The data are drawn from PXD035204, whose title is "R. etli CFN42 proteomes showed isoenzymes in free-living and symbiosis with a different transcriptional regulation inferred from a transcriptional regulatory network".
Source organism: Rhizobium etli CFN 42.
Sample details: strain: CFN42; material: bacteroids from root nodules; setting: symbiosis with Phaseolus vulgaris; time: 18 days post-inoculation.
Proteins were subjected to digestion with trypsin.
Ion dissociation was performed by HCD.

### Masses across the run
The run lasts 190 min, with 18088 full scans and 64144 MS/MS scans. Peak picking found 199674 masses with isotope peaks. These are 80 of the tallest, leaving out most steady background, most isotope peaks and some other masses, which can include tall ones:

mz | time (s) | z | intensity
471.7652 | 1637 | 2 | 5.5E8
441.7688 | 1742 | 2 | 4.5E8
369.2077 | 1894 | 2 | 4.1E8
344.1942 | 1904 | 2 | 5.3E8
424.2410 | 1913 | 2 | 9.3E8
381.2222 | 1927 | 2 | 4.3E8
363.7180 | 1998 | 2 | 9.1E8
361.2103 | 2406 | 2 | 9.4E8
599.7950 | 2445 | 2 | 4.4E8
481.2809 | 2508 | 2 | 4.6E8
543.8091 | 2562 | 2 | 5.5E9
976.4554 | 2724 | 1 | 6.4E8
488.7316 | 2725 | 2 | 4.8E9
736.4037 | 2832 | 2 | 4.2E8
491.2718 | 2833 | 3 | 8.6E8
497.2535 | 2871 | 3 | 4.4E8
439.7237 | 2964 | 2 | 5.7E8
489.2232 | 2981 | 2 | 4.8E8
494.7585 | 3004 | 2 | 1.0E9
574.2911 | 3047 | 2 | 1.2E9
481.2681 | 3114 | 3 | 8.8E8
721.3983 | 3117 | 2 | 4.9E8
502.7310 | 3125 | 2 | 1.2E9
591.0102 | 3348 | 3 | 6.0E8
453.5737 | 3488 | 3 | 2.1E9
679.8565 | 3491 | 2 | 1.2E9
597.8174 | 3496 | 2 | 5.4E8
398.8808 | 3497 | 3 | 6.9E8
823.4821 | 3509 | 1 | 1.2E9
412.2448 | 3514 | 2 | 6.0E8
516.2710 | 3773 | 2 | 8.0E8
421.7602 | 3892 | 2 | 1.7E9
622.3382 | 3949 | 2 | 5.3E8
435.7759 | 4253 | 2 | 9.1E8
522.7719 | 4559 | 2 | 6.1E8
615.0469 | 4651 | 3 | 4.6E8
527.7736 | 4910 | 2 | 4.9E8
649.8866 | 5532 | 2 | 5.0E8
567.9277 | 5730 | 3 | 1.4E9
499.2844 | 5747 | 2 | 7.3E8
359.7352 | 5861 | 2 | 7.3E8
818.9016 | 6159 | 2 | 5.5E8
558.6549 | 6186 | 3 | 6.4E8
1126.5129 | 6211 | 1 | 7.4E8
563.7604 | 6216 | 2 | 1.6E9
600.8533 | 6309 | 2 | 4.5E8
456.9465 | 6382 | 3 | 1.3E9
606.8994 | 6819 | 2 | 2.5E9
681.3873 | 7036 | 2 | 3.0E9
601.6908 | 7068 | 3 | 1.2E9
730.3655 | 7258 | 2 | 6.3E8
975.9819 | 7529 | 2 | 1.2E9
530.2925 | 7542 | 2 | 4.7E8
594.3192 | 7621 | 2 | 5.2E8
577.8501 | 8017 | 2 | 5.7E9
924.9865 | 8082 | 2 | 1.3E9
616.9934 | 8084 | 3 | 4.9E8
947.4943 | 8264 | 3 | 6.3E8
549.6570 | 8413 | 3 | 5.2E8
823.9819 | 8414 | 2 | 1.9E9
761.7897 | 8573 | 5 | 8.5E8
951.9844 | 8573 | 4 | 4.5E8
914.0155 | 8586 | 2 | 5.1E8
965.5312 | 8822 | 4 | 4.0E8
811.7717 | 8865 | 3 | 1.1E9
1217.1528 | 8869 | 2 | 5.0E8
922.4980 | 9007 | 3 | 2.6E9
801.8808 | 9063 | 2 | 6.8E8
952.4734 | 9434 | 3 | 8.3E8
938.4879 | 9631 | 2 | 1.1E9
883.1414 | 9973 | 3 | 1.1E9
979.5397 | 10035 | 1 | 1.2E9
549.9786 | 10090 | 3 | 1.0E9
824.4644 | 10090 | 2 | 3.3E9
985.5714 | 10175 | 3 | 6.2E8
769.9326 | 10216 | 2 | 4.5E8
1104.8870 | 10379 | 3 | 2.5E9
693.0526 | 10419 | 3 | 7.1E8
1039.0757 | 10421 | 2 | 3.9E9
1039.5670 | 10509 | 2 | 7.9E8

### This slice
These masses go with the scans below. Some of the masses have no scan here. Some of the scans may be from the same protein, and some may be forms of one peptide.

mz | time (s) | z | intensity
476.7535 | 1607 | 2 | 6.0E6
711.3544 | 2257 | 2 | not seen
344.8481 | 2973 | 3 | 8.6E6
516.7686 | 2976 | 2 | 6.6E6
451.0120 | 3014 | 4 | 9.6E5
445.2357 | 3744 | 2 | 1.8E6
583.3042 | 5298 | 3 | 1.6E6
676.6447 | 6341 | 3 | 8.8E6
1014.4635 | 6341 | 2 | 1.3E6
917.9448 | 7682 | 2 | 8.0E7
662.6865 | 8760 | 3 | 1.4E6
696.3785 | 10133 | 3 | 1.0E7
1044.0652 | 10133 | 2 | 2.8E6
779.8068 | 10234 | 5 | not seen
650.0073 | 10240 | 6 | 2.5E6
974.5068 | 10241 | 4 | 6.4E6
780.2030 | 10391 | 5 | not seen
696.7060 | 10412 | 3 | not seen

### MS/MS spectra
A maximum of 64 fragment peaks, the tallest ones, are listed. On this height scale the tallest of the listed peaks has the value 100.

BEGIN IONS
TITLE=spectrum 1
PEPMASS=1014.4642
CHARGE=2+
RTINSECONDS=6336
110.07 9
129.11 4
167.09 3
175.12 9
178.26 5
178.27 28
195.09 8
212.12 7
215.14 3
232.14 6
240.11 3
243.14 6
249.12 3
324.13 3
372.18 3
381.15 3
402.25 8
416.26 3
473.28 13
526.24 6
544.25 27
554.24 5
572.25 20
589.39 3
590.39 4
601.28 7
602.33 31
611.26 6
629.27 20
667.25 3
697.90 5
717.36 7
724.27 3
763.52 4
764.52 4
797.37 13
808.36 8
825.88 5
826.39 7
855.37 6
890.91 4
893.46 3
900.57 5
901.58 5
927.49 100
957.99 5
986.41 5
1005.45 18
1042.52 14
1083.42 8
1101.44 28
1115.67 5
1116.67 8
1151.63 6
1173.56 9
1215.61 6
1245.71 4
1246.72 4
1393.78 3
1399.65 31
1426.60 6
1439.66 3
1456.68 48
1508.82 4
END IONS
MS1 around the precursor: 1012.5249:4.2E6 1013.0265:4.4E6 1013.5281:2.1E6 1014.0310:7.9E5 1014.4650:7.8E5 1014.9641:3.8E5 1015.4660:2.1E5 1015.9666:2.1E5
Assignment: FTEGHGPEMDPIDEAGIGR
Conf.: confident
Runners-up: nothing close
Peaks accounted for:
110.07  imm(H)
167.09  internal GH-28
175.12  y1
195.09  internal GH
232.14  y2
249.12  b2
324.13  internal EGH
381.15  internal EGHG
402.25  y4
473.28  y5
544.25  a5
554.24  b5-18
572.25  b5
601.28  a6
602.33  y6
611.26  b6-18
629.27  b6
717.36  y7
797.37  y15^2+
825.88  y16^2+
826.39  y16^2+ iso1
855.37  b8
927.49  y9
986.41  b9
1005.45  precursor-18^2+
1042.52  y10
1083.42  b10-18
1101.44  b10
1173.56  y11
1399.65  y13
1426.60  b13
1439.66  y14-17
1456.68  y14

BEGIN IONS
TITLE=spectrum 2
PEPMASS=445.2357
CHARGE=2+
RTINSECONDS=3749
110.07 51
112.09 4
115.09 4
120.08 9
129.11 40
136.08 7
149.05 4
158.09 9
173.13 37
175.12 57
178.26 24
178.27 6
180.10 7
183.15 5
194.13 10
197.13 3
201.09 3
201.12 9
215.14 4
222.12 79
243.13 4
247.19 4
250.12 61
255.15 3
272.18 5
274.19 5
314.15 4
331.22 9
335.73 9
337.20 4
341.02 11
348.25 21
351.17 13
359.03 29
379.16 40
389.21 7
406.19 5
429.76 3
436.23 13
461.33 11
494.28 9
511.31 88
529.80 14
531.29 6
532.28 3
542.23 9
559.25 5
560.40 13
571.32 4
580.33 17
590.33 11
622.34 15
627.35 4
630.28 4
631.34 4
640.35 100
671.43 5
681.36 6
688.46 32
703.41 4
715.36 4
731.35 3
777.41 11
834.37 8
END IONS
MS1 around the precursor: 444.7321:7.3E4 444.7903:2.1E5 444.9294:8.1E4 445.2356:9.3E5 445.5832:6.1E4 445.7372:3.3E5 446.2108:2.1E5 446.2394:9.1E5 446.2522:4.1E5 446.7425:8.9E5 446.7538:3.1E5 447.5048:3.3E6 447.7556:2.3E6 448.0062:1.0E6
Assignment: unknown

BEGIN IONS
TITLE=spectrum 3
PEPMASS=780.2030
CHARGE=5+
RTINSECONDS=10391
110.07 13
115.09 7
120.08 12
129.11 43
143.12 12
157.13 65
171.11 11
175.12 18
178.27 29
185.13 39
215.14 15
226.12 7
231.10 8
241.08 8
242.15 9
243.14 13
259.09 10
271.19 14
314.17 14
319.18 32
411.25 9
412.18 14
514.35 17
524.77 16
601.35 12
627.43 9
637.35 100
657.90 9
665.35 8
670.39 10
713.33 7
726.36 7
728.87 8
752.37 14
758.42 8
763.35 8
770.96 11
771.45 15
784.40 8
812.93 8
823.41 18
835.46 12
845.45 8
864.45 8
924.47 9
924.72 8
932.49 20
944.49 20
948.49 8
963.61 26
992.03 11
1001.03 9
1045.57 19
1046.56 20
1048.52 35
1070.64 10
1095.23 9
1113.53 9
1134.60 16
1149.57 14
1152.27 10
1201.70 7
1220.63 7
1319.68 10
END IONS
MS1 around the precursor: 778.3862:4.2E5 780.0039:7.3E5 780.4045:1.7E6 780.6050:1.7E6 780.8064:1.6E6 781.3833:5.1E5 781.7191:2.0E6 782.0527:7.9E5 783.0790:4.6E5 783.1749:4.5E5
Assignment: ALEEGIDDILHHLGN[Deamidated]GPLIFNLGHGITPQADPEHVR selected as M+1
Conf.: probable
Runners-up: nothing close
Peaks accounted for:
110.07  imm(H)
120.08  imm(F)
143.12  internal GI-28
157.13  a2
171.11  internal GI
175.12  y1
185.13  b2
215.14  internal IT
226.12  internal PQ
231.10  internal EE-28
241.08  internal EE-18
243.14  internal LE
259.09  internal EE
314.17  b3
319.18  y5^2+
411.25  y3
412.18  internal PQAD
524.77  y9^2+
637.35  y5
728.87  b13^2+
752.37  y6
823.41  y7
944.49  y17^2+
948.49  b18^2+
1001.03  y18^2+
1048.52  y9
1095.23  y30^3+
1134.60  y21^2+
1149.57  y10
1220.63  b23^2+
1319.68  y12

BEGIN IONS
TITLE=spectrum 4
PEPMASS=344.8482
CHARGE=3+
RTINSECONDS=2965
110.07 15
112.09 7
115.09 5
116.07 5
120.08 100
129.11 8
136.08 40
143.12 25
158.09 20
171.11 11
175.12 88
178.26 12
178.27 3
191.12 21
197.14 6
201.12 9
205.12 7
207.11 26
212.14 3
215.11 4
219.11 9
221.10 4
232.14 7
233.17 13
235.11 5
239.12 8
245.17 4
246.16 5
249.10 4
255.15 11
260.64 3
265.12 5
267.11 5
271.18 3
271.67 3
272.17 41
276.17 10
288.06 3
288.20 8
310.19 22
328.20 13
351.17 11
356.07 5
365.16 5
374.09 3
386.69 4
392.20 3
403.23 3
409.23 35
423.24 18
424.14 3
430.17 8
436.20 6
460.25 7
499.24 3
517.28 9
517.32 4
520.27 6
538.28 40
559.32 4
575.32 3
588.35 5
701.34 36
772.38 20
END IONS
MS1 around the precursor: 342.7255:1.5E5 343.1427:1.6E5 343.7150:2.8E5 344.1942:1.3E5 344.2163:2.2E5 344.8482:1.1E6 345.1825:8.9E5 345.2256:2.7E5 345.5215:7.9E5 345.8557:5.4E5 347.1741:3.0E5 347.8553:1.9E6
Assignment: LFAYEHPR
Conf.: confident
Runners-up: nothing close
Peaks accounted for:
110.07  imm(H)
112.09  imm(R-17)
120.08  imm(F)
136.08  imm(Y)
158.09  y1-17
175.12  y1
191.12  internal FA-28
205.12  y3^2+
207.11  internal AY-28
219.11  internal FA
233.17  a2
235.11  internal AY
239.12  internal EH-28
249.10  internal EH-18
255.15  y2-17
260.64  y4-18^2+
267.11  internal EH
272.17  y2
351.17  y5^2+
386.69  y6^2+
392.20  y3-17
409.23  y3
430.17  internal YEH
520.27  y4-18
538.28  y4
701.34  y5
772.38  y6

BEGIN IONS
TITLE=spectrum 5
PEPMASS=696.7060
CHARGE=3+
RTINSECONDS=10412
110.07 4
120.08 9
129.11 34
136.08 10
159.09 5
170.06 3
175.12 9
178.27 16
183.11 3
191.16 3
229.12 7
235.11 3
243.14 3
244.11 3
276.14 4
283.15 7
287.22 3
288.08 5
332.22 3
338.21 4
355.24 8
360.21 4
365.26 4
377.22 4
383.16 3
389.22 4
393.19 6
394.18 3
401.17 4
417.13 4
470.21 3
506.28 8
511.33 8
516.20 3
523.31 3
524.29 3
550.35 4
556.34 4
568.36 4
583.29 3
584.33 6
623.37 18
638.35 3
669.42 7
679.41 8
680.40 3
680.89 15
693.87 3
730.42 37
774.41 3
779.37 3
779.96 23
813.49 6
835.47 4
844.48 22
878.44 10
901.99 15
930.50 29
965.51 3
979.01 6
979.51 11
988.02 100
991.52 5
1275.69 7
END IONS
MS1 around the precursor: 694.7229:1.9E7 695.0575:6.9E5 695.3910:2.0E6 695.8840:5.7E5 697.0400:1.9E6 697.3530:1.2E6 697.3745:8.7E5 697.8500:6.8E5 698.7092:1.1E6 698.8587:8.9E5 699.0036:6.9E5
Assignment: LN[Deamidated]GDEVVDYLRPVLETVR
Conf.: confident
Runners-up: nothing close
Peaks accounted for:
136.08  imm(Y)
175.12  y1
229.12  b2
243.14  internal LE
288.08  internal N[Deamidated]GD
383.16  b4-18
401.17  b4
417.13  internal N[Deamidated]GDE
623.37  y10^2+
680.89  y11^2+
730.42  y12^2+
779.96  y13^2+
813.49  y7
835.47  y14-18^2+
844.48  y14^2+
901.99  y15^2+
930.50  y16^2+
979.01  y17-18^2+
979.51  y17-17^2+
988.02  y17^2+

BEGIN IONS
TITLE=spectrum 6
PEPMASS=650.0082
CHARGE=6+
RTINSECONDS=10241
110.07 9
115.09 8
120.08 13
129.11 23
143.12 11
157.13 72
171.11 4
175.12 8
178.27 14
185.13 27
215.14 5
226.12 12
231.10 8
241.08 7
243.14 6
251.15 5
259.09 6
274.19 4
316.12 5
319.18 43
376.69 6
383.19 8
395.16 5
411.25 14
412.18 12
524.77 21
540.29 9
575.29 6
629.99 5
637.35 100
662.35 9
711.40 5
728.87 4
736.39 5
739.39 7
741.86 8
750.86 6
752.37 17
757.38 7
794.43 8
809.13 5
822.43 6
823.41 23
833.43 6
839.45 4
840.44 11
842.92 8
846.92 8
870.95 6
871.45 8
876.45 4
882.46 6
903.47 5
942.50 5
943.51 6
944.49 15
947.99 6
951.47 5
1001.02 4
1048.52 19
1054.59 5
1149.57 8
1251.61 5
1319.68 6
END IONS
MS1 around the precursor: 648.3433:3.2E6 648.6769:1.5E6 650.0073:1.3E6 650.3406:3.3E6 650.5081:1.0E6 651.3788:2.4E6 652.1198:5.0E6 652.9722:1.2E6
Assignment: ALEEGIDDILHHLGNGPLIFNLGHGITPQADPEHVR
Conf.: confident
Runners-up: nothing close
Peaks accounted for:
110.07  imm(H)
120.08  imm(F)
143.12  internal GI-28
157.13  a2
171.11  internal GI
175.12  y1
185.13  b2
215.14  internal IT
226.12  internal PQ
231.10  internal EE-28
241.08  internal EE-18
243.14  internal LE
251.15  internal LH
259.09  internal EE
274.19  y2
316.12  internal EEG
319.18  y5^2+
376.69  y6^2+
411.25  y3
412.18  internal PQAD
524.77  y9^2+
540.29  y4
575.29  y10^2+
629.99  y17^3+
637.35  y5
728.87  b13^2+
752.37  y6
757.38  b14^2+
823.41  y7
842.92  b16^2+
870.95  y16^2+
871.45  y16^2+ iso1
944.49  y17^2+
947.99  b18^2+
951.47  y8
1001.02  y18^2+
1048.52  y9
1149.57  y10
1319.68  y12

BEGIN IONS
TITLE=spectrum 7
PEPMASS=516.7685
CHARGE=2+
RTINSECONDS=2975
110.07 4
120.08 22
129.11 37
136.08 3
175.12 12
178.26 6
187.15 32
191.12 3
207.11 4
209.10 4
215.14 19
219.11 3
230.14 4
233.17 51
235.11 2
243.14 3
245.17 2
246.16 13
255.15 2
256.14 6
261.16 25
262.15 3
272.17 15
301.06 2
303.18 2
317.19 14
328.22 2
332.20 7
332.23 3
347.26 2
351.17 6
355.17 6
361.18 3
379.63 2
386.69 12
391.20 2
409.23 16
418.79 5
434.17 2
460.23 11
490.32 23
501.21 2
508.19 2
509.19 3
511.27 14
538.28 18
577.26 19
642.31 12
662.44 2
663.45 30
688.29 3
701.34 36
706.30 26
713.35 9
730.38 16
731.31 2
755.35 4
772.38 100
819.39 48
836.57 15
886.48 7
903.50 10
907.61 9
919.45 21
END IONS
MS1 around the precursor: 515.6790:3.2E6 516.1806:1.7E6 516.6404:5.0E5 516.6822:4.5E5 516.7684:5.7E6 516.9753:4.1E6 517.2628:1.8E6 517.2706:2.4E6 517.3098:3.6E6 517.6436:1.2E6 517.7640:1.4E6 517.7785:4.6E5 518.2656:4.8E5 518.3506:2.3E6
Same neutral mass as scan 4, at another charge and at about the same time. Recurring here: scan 4's y1, y2, y3, y4, y5, y5^2+, y6 and y6^2+.
Assignment: LFAYEHPR
Conf.: confident
Runners-up: nothing close
Peaks accounted for:
110.07  imm(H)
120.08  imm(F)
136.08  imm(Y)
175.12  y1
191.12  internal FA-28
207.11  internal AY-28
219.11  internal FA
233.17  a2
235.11  internal AY
255.15  y2-17
261.16  b2
272.17  y2
332.20  b3
351.17  y5^2+
386.69  y6^2+
409.23  y3
460.23  y7^2+
501.21  internal AYEH
538.28  y4
701.34  y5
755.35  y6-17
772.38  y6
919.45  y7
Likely also present: TLLEGEESR (2+, m/z 517.26): b2 215.14, y2 262.15, b3 328.22, y3 391.20, y5 577.26, y6 706.30, y7 819.39

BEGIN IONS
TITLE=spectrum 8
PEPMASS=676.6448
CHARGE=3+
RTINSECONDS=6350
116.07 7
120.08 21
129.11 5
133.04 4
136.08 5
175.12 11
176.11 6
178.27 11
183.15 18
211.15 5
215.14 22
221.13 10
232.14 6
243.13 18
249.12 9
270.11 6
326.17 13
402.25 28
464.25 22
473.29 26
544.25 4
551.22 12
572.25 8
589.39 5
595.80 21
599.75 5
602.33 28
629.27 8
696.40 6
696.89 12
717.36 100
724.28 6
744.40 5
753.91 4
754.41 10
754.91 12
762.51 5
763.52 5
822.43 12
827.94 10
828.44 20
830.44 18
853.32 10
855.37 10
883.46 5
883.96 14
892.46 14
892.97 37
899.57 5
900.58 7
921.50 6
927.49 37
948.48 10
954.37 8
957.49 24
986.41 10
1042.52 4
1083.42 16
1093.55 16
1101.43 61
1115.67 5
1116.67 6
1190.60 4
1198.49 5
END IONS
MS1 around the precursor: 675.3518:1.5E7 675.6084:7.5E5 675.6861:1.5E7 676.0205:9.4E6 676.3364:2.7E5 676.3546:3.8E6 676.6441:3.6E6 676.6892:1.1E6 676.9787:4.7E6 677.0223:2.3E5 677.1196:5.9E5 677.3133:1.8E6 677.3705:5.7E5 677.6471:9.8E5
Same neutral mass as scan 1, at another charge and at about the same time. The peaks in common include that scan's y1, y2, y4, y5, y6, y7, y9 and y10.
Assignment: FTEGHGPEMDPIDEAGIGR
Conf.: confident
Runners-up: nothing close
Peaks accounted for:
120.08  imm(F)
175.12  y1
183.15  internal PI-28
211.15  internal PI
221.13  a2
232.14  y2
249.12  b2
326.17  internal DPI
402.25  y4
464.25  y9^2+
473.29  y5
544.25  a5
551.22  b10^2+
572.25  b5
599.75  b11^2+
602.33  y6
629.27  b6
717.36  y7
830.44  y8
855.37  b8
927.49  y9
986.41  b9
1042.52  y10
1083.42  b10-18
1101.43  b10
1198.49  b11

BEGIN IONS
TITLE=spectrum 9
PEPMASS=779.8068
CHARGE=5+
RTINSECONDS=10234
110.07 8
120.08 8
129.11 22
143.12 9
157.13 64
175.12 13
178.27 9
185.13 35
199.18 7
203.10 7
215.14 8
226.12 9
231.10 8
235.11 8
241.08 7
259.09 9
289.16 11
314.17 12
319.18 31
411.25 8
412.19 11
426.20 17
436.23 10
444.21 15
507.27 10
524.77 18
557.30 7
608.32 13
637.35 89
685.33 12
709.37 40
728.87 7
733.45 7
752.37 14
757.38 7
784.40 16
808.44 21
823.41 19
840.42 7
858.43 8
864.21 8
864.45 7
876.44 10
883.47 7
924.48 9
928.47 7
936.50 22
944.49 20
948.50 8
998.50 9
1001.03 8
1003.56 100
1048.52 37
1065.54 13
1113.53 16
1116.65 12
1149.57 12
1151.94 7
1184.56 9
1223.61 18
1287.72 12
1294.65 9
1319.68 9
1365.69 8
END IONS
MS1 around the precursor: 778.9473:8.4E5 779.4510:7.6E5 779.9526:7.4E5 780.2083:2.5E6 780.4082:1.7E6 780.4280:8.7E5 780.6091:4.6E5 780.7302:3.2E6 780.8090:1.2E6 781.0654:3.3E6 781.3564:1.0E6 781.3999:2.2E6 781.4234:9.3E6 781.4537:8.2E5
The same neutral mass as scan 6, in a different charge state and at about the same time. The peaks in common include that scan's y6, y7, y9, y9^2+, y10, y12, y17^2+ and y18^2+.
Assignment: ALEEGIDDILHHLGNGPLIFNLGHGITPQADPEHVR
Conf.: probable
Runners-up: nothing close
Peaks accounted for:
110.07  imm(H)
120.08  imm(F)
157.13  a2
175.12  y1
185.13  b2
215.14  internal IT
226.12  internal PQ
231.10  internal EE-28
241.08  internal EE-18
259.09  internal EE
314.17  b3
319.18  y5^2+
411.25  y3
412.19  internal PQAD
524.77  y9^2+
637.35  y5
728.87  b13^2+
752.37  y6
823.41  y7
944.49  y17^2+
1001.03  y18^2+
1048.52  y9
1149.57  y10
1319.68  y12

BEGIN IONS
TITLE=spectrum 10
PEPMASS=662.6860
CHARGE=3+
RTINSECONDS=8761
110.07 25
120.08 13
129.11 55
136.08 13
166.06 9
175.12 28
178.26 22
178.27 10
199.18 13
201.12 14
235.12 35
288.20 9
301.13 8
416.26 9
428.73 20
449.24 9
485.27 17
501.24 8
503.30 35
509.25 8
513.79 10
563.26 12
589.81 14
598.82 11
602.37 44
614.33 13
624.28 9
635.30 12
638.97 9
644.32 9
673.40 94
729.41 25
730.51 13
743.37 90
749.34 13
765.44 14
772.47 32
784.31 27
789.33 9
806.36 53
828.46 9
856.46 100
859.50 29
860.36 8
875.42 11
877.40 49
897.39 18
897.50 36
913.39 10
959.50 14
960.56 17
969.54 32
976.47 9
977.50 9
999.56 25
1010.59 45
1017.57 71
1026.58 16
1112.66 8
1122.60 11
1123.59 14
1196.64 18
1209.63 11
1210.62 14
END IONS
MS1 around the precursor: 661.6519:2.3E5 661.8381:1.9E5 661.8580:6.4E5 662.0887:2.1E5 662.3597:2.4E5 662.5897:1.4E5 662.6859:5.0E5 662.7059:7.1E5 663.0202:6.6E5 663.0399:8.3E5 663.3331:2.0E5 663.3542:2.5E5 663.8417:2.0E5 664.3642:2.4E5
Assignment: LLFAHFPALVAGNTNNMR
Conf.: probable
Runners-up: nothing close
Peaks accounted for:
110.07  imm(H)
120.08  imm(F)
175.12  y1
199.18  a2
635.30  y5
729.41  b6
749.34  y6
789.33  y7-17
806.36  y7
877.40  y8
897.50  b8
976.47  y9
1010.59  b9
Likely also present: RTGDALELIGTSVAVSQLR (3+, m/z 662.71): y2 288.20, y3 416.26, b5 501.24, y4 503.30, y5 602.37, b6 614.33, y6 673.40, b7 743.37, y7 772.47, b8 856.46, y8 859.50, b9 969.54, y10 1017.57

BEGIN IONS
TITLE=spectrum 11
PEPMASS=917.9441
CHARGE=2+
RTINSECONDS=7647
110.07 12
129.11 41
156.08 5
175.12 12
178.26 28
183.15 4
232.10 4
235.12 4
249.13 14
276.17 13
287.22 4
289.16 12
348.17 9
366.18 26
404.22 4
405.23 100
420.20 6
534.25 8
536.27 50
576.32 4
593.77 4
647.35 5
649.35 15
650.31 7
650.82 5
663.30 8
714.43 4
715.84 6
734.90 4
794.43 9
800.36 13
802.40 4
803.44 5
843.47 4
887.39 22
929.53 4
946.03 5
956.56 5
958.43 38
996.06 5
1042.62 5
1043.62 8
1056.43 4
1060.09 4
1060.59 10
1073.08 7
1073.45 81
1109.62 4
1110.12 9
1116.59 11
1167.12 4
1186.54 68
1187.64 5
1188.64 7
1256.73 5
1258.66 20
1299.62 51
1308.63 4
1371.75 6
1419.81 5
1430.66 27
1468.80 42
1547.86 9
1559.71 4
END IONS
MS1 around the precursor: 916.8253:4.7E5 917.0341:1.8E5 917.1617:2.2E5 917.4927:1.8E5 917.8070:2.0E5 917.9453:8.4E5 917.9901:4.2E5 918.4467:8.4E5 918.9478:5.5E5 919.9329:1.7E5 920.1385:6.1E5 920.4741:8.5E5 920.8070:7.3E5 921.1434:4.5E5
Assignment: unassigned
Part of the spectrum fits: LDHPIAAC[Carbamidomethyl]LELANQLR (2+, m/z 917.49): y1 175.12, b3 366.18, b5 576.32, b6 647.35, y6 714.43, y7 843.47, y8 956.56, y9 1116.59, y11 1258.66, y13 1468.80

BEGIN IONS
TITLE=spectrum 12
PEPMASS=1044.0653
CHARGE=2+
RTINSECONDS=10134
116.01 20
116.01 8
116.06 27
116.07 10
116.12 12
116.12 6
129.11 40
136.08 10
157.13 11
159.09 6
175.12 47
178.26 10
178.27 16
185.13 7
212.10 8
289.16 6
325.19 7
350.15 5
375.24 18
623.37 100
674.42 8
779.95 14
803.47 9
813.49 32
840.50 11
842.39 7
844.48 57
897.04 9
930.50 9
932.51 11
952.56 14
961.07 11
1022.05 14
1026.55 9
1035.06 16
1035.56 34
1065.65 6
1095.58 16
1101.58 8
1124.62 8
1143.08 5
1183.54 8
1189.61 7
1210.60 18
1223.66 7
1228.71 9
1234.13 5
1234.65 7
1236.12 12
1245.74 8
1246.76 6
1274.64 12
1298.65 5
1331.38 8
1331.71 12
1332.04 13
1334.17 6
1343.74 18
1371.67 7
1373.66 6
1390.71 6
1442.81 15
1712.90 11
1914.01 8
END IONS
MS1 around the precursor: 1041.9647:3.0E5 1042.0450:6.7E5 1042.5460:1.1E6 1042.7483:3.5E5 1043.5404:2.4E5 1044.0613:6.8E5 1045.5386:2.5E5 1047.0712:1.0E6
Against scan 5, the neutral mass is about 0.98 Da lighter. The peaks in common include scan 5's y1, y7, y10^2+, y13^2+, y14^2+ and y16^2+.
Assignment: LNGDEVVDYLRPVLETVR
Conf.: probable
Runners-up: nothing close
Peaks accounted for:
136.08  imm(Y)
175.12  y1
375.24  y3
623.37  y10^2+
779.95  y13^2+
813.49  y7
842.39  b8
844.48  y14^2+
930.50  y16^2+
952.56  y8-17
1035.06  precursor-18^2+
1035.56  precursor-17^2+
1065.65  y9-17
1228.71  y10-17
1245.74  y10
1274.64  b11
1343.74  y11-17
1442.81  y12-17
1712.90  b15

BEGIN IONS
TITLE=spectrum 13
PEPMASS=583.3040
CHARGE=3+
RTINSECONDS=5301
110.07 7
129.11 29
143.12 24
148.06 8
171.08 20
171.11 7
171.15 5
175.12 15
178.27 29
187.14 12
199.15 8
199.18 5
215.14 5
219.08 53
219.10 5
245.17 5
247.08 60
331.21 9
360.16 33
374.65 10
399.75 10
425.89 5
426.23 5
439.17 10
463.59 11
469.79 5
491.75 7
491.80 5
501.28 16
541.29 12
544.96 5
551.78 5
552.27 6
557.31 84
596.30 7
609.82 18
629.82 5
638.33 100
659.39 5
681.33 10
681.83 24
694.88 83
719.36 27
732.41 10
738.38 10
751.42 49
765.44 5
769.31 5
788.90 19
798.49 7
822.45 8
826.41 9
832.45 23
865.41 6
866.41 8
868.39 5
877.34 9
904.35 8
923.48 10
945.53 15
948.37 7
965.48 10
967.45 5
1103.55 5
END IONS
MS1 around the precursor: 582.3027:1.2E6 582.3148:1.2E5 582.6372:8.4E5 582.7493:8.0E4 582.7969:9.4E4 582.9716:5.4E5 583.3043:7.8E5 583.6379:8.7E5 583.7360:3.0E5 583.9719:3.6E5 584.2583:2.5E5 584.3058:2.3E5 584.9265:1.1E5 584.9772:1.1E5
Assignment: DMLLGHVRPGDPEGVR
Conf.: confident
Runners-up: nothing close
Peaks accounted for:
110.07  imm(H)
143.12  internal LG-28
171.11  internal LG
175.12  y1
219.08  a2
247.08  b2
331.21  y3
360.16  b3
463.59  y13^3+
491.75  y9^2+
501.28  y14^3+
541.29  y10^2+
544.96  y15^3+
557.31  y5
596.30  b11^2+
609.82  y11^2+
629.82  y12-17^2+
638.33  y12^2+
694.88  y13^2+
751.42  y14^2+
826.41  y8
965.48  y9-17

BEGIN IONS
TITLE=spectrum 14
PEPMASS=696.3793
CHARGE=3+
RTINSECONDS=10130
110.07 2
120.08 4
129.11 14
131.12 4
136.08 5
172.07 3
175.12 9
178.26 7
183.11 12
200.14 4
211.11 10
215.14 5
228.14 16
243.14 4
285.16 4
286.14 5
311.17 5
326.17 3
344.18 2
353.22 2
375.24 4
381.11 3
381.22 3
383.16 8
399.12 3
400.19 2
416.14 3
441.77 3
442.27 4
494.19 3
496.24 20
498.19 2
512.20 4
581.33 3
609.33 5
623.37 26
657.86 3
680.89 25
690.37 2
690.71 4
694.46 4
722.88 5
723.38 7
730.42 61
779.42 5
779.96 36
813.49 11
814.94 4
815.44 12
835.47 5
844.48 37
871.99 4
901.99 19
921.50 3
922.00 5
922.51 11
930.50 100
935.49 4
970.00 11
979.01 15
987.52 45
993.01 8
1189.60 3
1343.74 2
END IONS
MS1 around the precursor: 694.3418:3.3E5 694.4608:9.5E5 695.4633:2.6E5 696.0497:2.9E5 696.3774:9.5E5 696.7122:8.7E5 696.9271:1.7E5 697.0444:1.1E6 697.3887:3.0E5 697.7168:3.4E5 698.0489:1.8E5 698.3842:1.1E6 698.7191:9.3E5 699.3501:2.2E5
Same neutral mass as scan 12, in a different charge state and at about the same time. Recurring here: that scan's y1, y3, y7, y10^2+, y13^2+, y14^2+ and y16^2+.
Assignment: LNGDEVVDYLRPVLETVR
Conf.: confident
Runners-up: nothing close
Peaks accounted for:
136.08  imm(Y)
172.07  internal NG
175.12  y1
200.14  a2
211.11  b2-17
215.14  internal LE-28
228.14  b2
243.14  internal LE
285.16  b3
326.17  internal LET-18
344.18  internal LET
375.24  y3
383.16  b4-17
400.19  b4
416.14  internal NGDE
512.20  b5-17
623.37  y10^2+
680.89  y11^2+
690.37  precursor-18^3+
690.71  precursor-17^3+
730.42  y12^2+
779.96  y13^2+
813.49  y7
835.47  y14-18^2+
844.48  y14^2+
901.99  y15^2+
921.50  y16-18^2+
922.00  y16-18^2+ iso1
930.50  y16^2+
979.01  y17-17^2+
987.52  y17^2+
1343.74  y11-17

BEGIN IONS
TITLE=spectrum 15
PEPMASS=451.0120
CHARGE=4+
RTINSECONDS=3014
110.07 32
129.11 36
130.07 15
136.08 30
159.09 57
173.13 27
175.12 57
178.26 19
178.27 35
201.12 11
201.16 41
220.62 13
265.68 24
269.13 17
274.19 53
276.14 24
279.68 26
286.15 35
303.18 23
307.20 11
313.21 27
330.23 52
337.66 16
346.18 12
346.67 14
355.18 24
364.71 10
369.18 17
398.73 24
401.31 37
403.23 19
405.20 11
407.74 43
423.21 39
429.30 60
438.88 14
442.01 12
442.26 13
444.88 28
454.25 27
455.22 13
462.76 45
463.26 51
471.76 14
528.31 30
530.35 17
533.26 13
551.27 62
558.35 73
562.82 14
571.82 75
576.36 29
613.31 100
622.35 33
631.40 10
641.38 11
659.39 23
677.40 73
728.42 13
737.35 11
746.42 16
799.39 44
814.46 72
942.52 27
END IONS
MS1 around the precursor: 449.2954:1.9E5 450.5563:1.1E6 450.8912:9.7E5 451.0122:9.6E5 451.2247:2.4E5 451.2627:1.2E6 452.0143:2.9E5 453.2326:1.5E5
Assignment: not identified

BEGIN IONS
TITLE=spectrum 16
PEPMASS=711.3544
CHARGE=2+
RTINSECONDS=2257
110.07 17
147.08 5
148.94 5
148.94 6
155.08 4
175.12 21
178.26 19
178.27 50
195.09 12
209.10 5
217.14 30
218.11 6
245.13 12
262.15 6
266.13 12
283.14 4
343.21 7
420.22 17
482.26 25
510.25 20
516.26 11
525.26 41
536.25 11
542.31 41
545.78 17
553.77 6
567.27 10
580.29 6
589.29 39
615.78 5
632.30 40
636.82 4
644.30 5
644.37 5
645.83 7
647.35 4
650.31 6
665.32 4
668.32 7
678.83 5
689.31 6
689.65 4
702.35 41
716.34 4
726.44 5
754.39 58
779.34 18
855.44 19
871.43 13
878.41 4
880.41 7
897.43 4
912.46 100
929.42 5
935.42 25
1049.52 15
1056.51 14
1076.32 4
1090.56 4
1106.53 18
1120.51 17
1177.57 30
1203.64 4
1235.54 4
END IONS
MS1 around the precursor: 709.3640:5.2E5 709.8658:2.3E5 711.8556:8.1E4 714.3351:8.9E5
Assignment: MIAGHGTPDQAPAR
Conf.: confident
Runners-up: nothing close
Peaks accounted for:
110.07  imm(H)
175.12  y1
195.09  internal GH
217.14  a2
245.13  b2
266.13  internal AGH
343.21  y3
482.26  a5
510.25  b5
516.26  y10-18^2+
525.26  y10^2+
542.31  y5
553.77  y11^2+
567.27  b6
580.29  y12-18^2+
589.29  y12^2+
615.78  b13-17^2+
636.82  y13-18^2+
645.83  y13^2+
650.31  b7-18
668.32  b7
702.35  precursor-18^2+
754.39  y7
855.44  y8
880.41  b9
912.46  y9
1049.52  y10
1106.53  y11
1177.57  y12

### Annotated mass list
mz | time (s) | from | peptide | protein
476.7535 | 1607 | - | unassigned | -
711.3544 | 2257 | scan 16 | MIAGHGTPDQAPAR | hemE
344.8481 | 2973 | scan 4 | LFAYEHPR | hemE
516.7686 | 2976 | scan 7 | LFAYEHPR | hemE
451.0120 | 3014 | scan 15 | unassigned | -
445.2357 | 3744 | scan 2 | unassigned | -
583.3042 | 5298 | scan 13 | DMLLGHVRPGDPEGVR | Nitrogen fixation protein (Q8KLE6)
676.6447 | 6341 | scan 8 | FTEGHGPEMDPIDEAGIGR | hemE
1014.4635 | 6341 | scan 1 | FTEGHGPEMDPIDEAGIGR | hemE
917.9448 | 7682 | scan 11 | unassigned | -
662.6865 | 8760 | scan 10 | LLFAHFPALVAGNTNNMR | Nitrogen fixation protein (Q8KLE6)
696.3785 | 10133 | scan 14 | LNGDEVVDYLRPVLETVR | hemE
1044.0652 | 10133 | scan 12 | LNGDEVVDYLRPVLETVR | hemE
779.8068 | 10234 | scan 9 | ALEEGIDDILHHLGNGPLIFNLGHGITPQADPEHVR | hemE
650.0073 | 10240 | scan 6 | ALEEGIDDILHHLGNGPLIFNLGHGITPQADPEHVR | hemE
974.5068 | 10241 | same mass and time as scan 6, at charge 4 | ALEEGIDDILHHLGNGPLIFNLGHGITPQADPEHVR | hemE
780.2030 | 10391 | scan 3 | ALEEGIDDILHHLGN[Deamidated]GPLIFNLGHGITPQADPEHVR selected as M+1 | hemE
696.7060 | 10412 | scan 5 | LN[Deamidated]GDEVVDYLRPVLETVR | hemE

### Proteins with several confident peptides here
- Scans 1, 3, 4, 5, 6, 7, 8, 9, 12, 14 and 16: 5 peptides of Uroporphyrinogen decarboxylase (hemE, Q2K2R7). These scans cover residues 66-102, 128-149 and 274-309 of its 323 residues.
- Scans 10 and 13: 2 peptides of Nitrogen fixation protein (RHE_PD00259, Q8KLE6). These scans cover residues 119-134 and 164-181 of its 236 residues.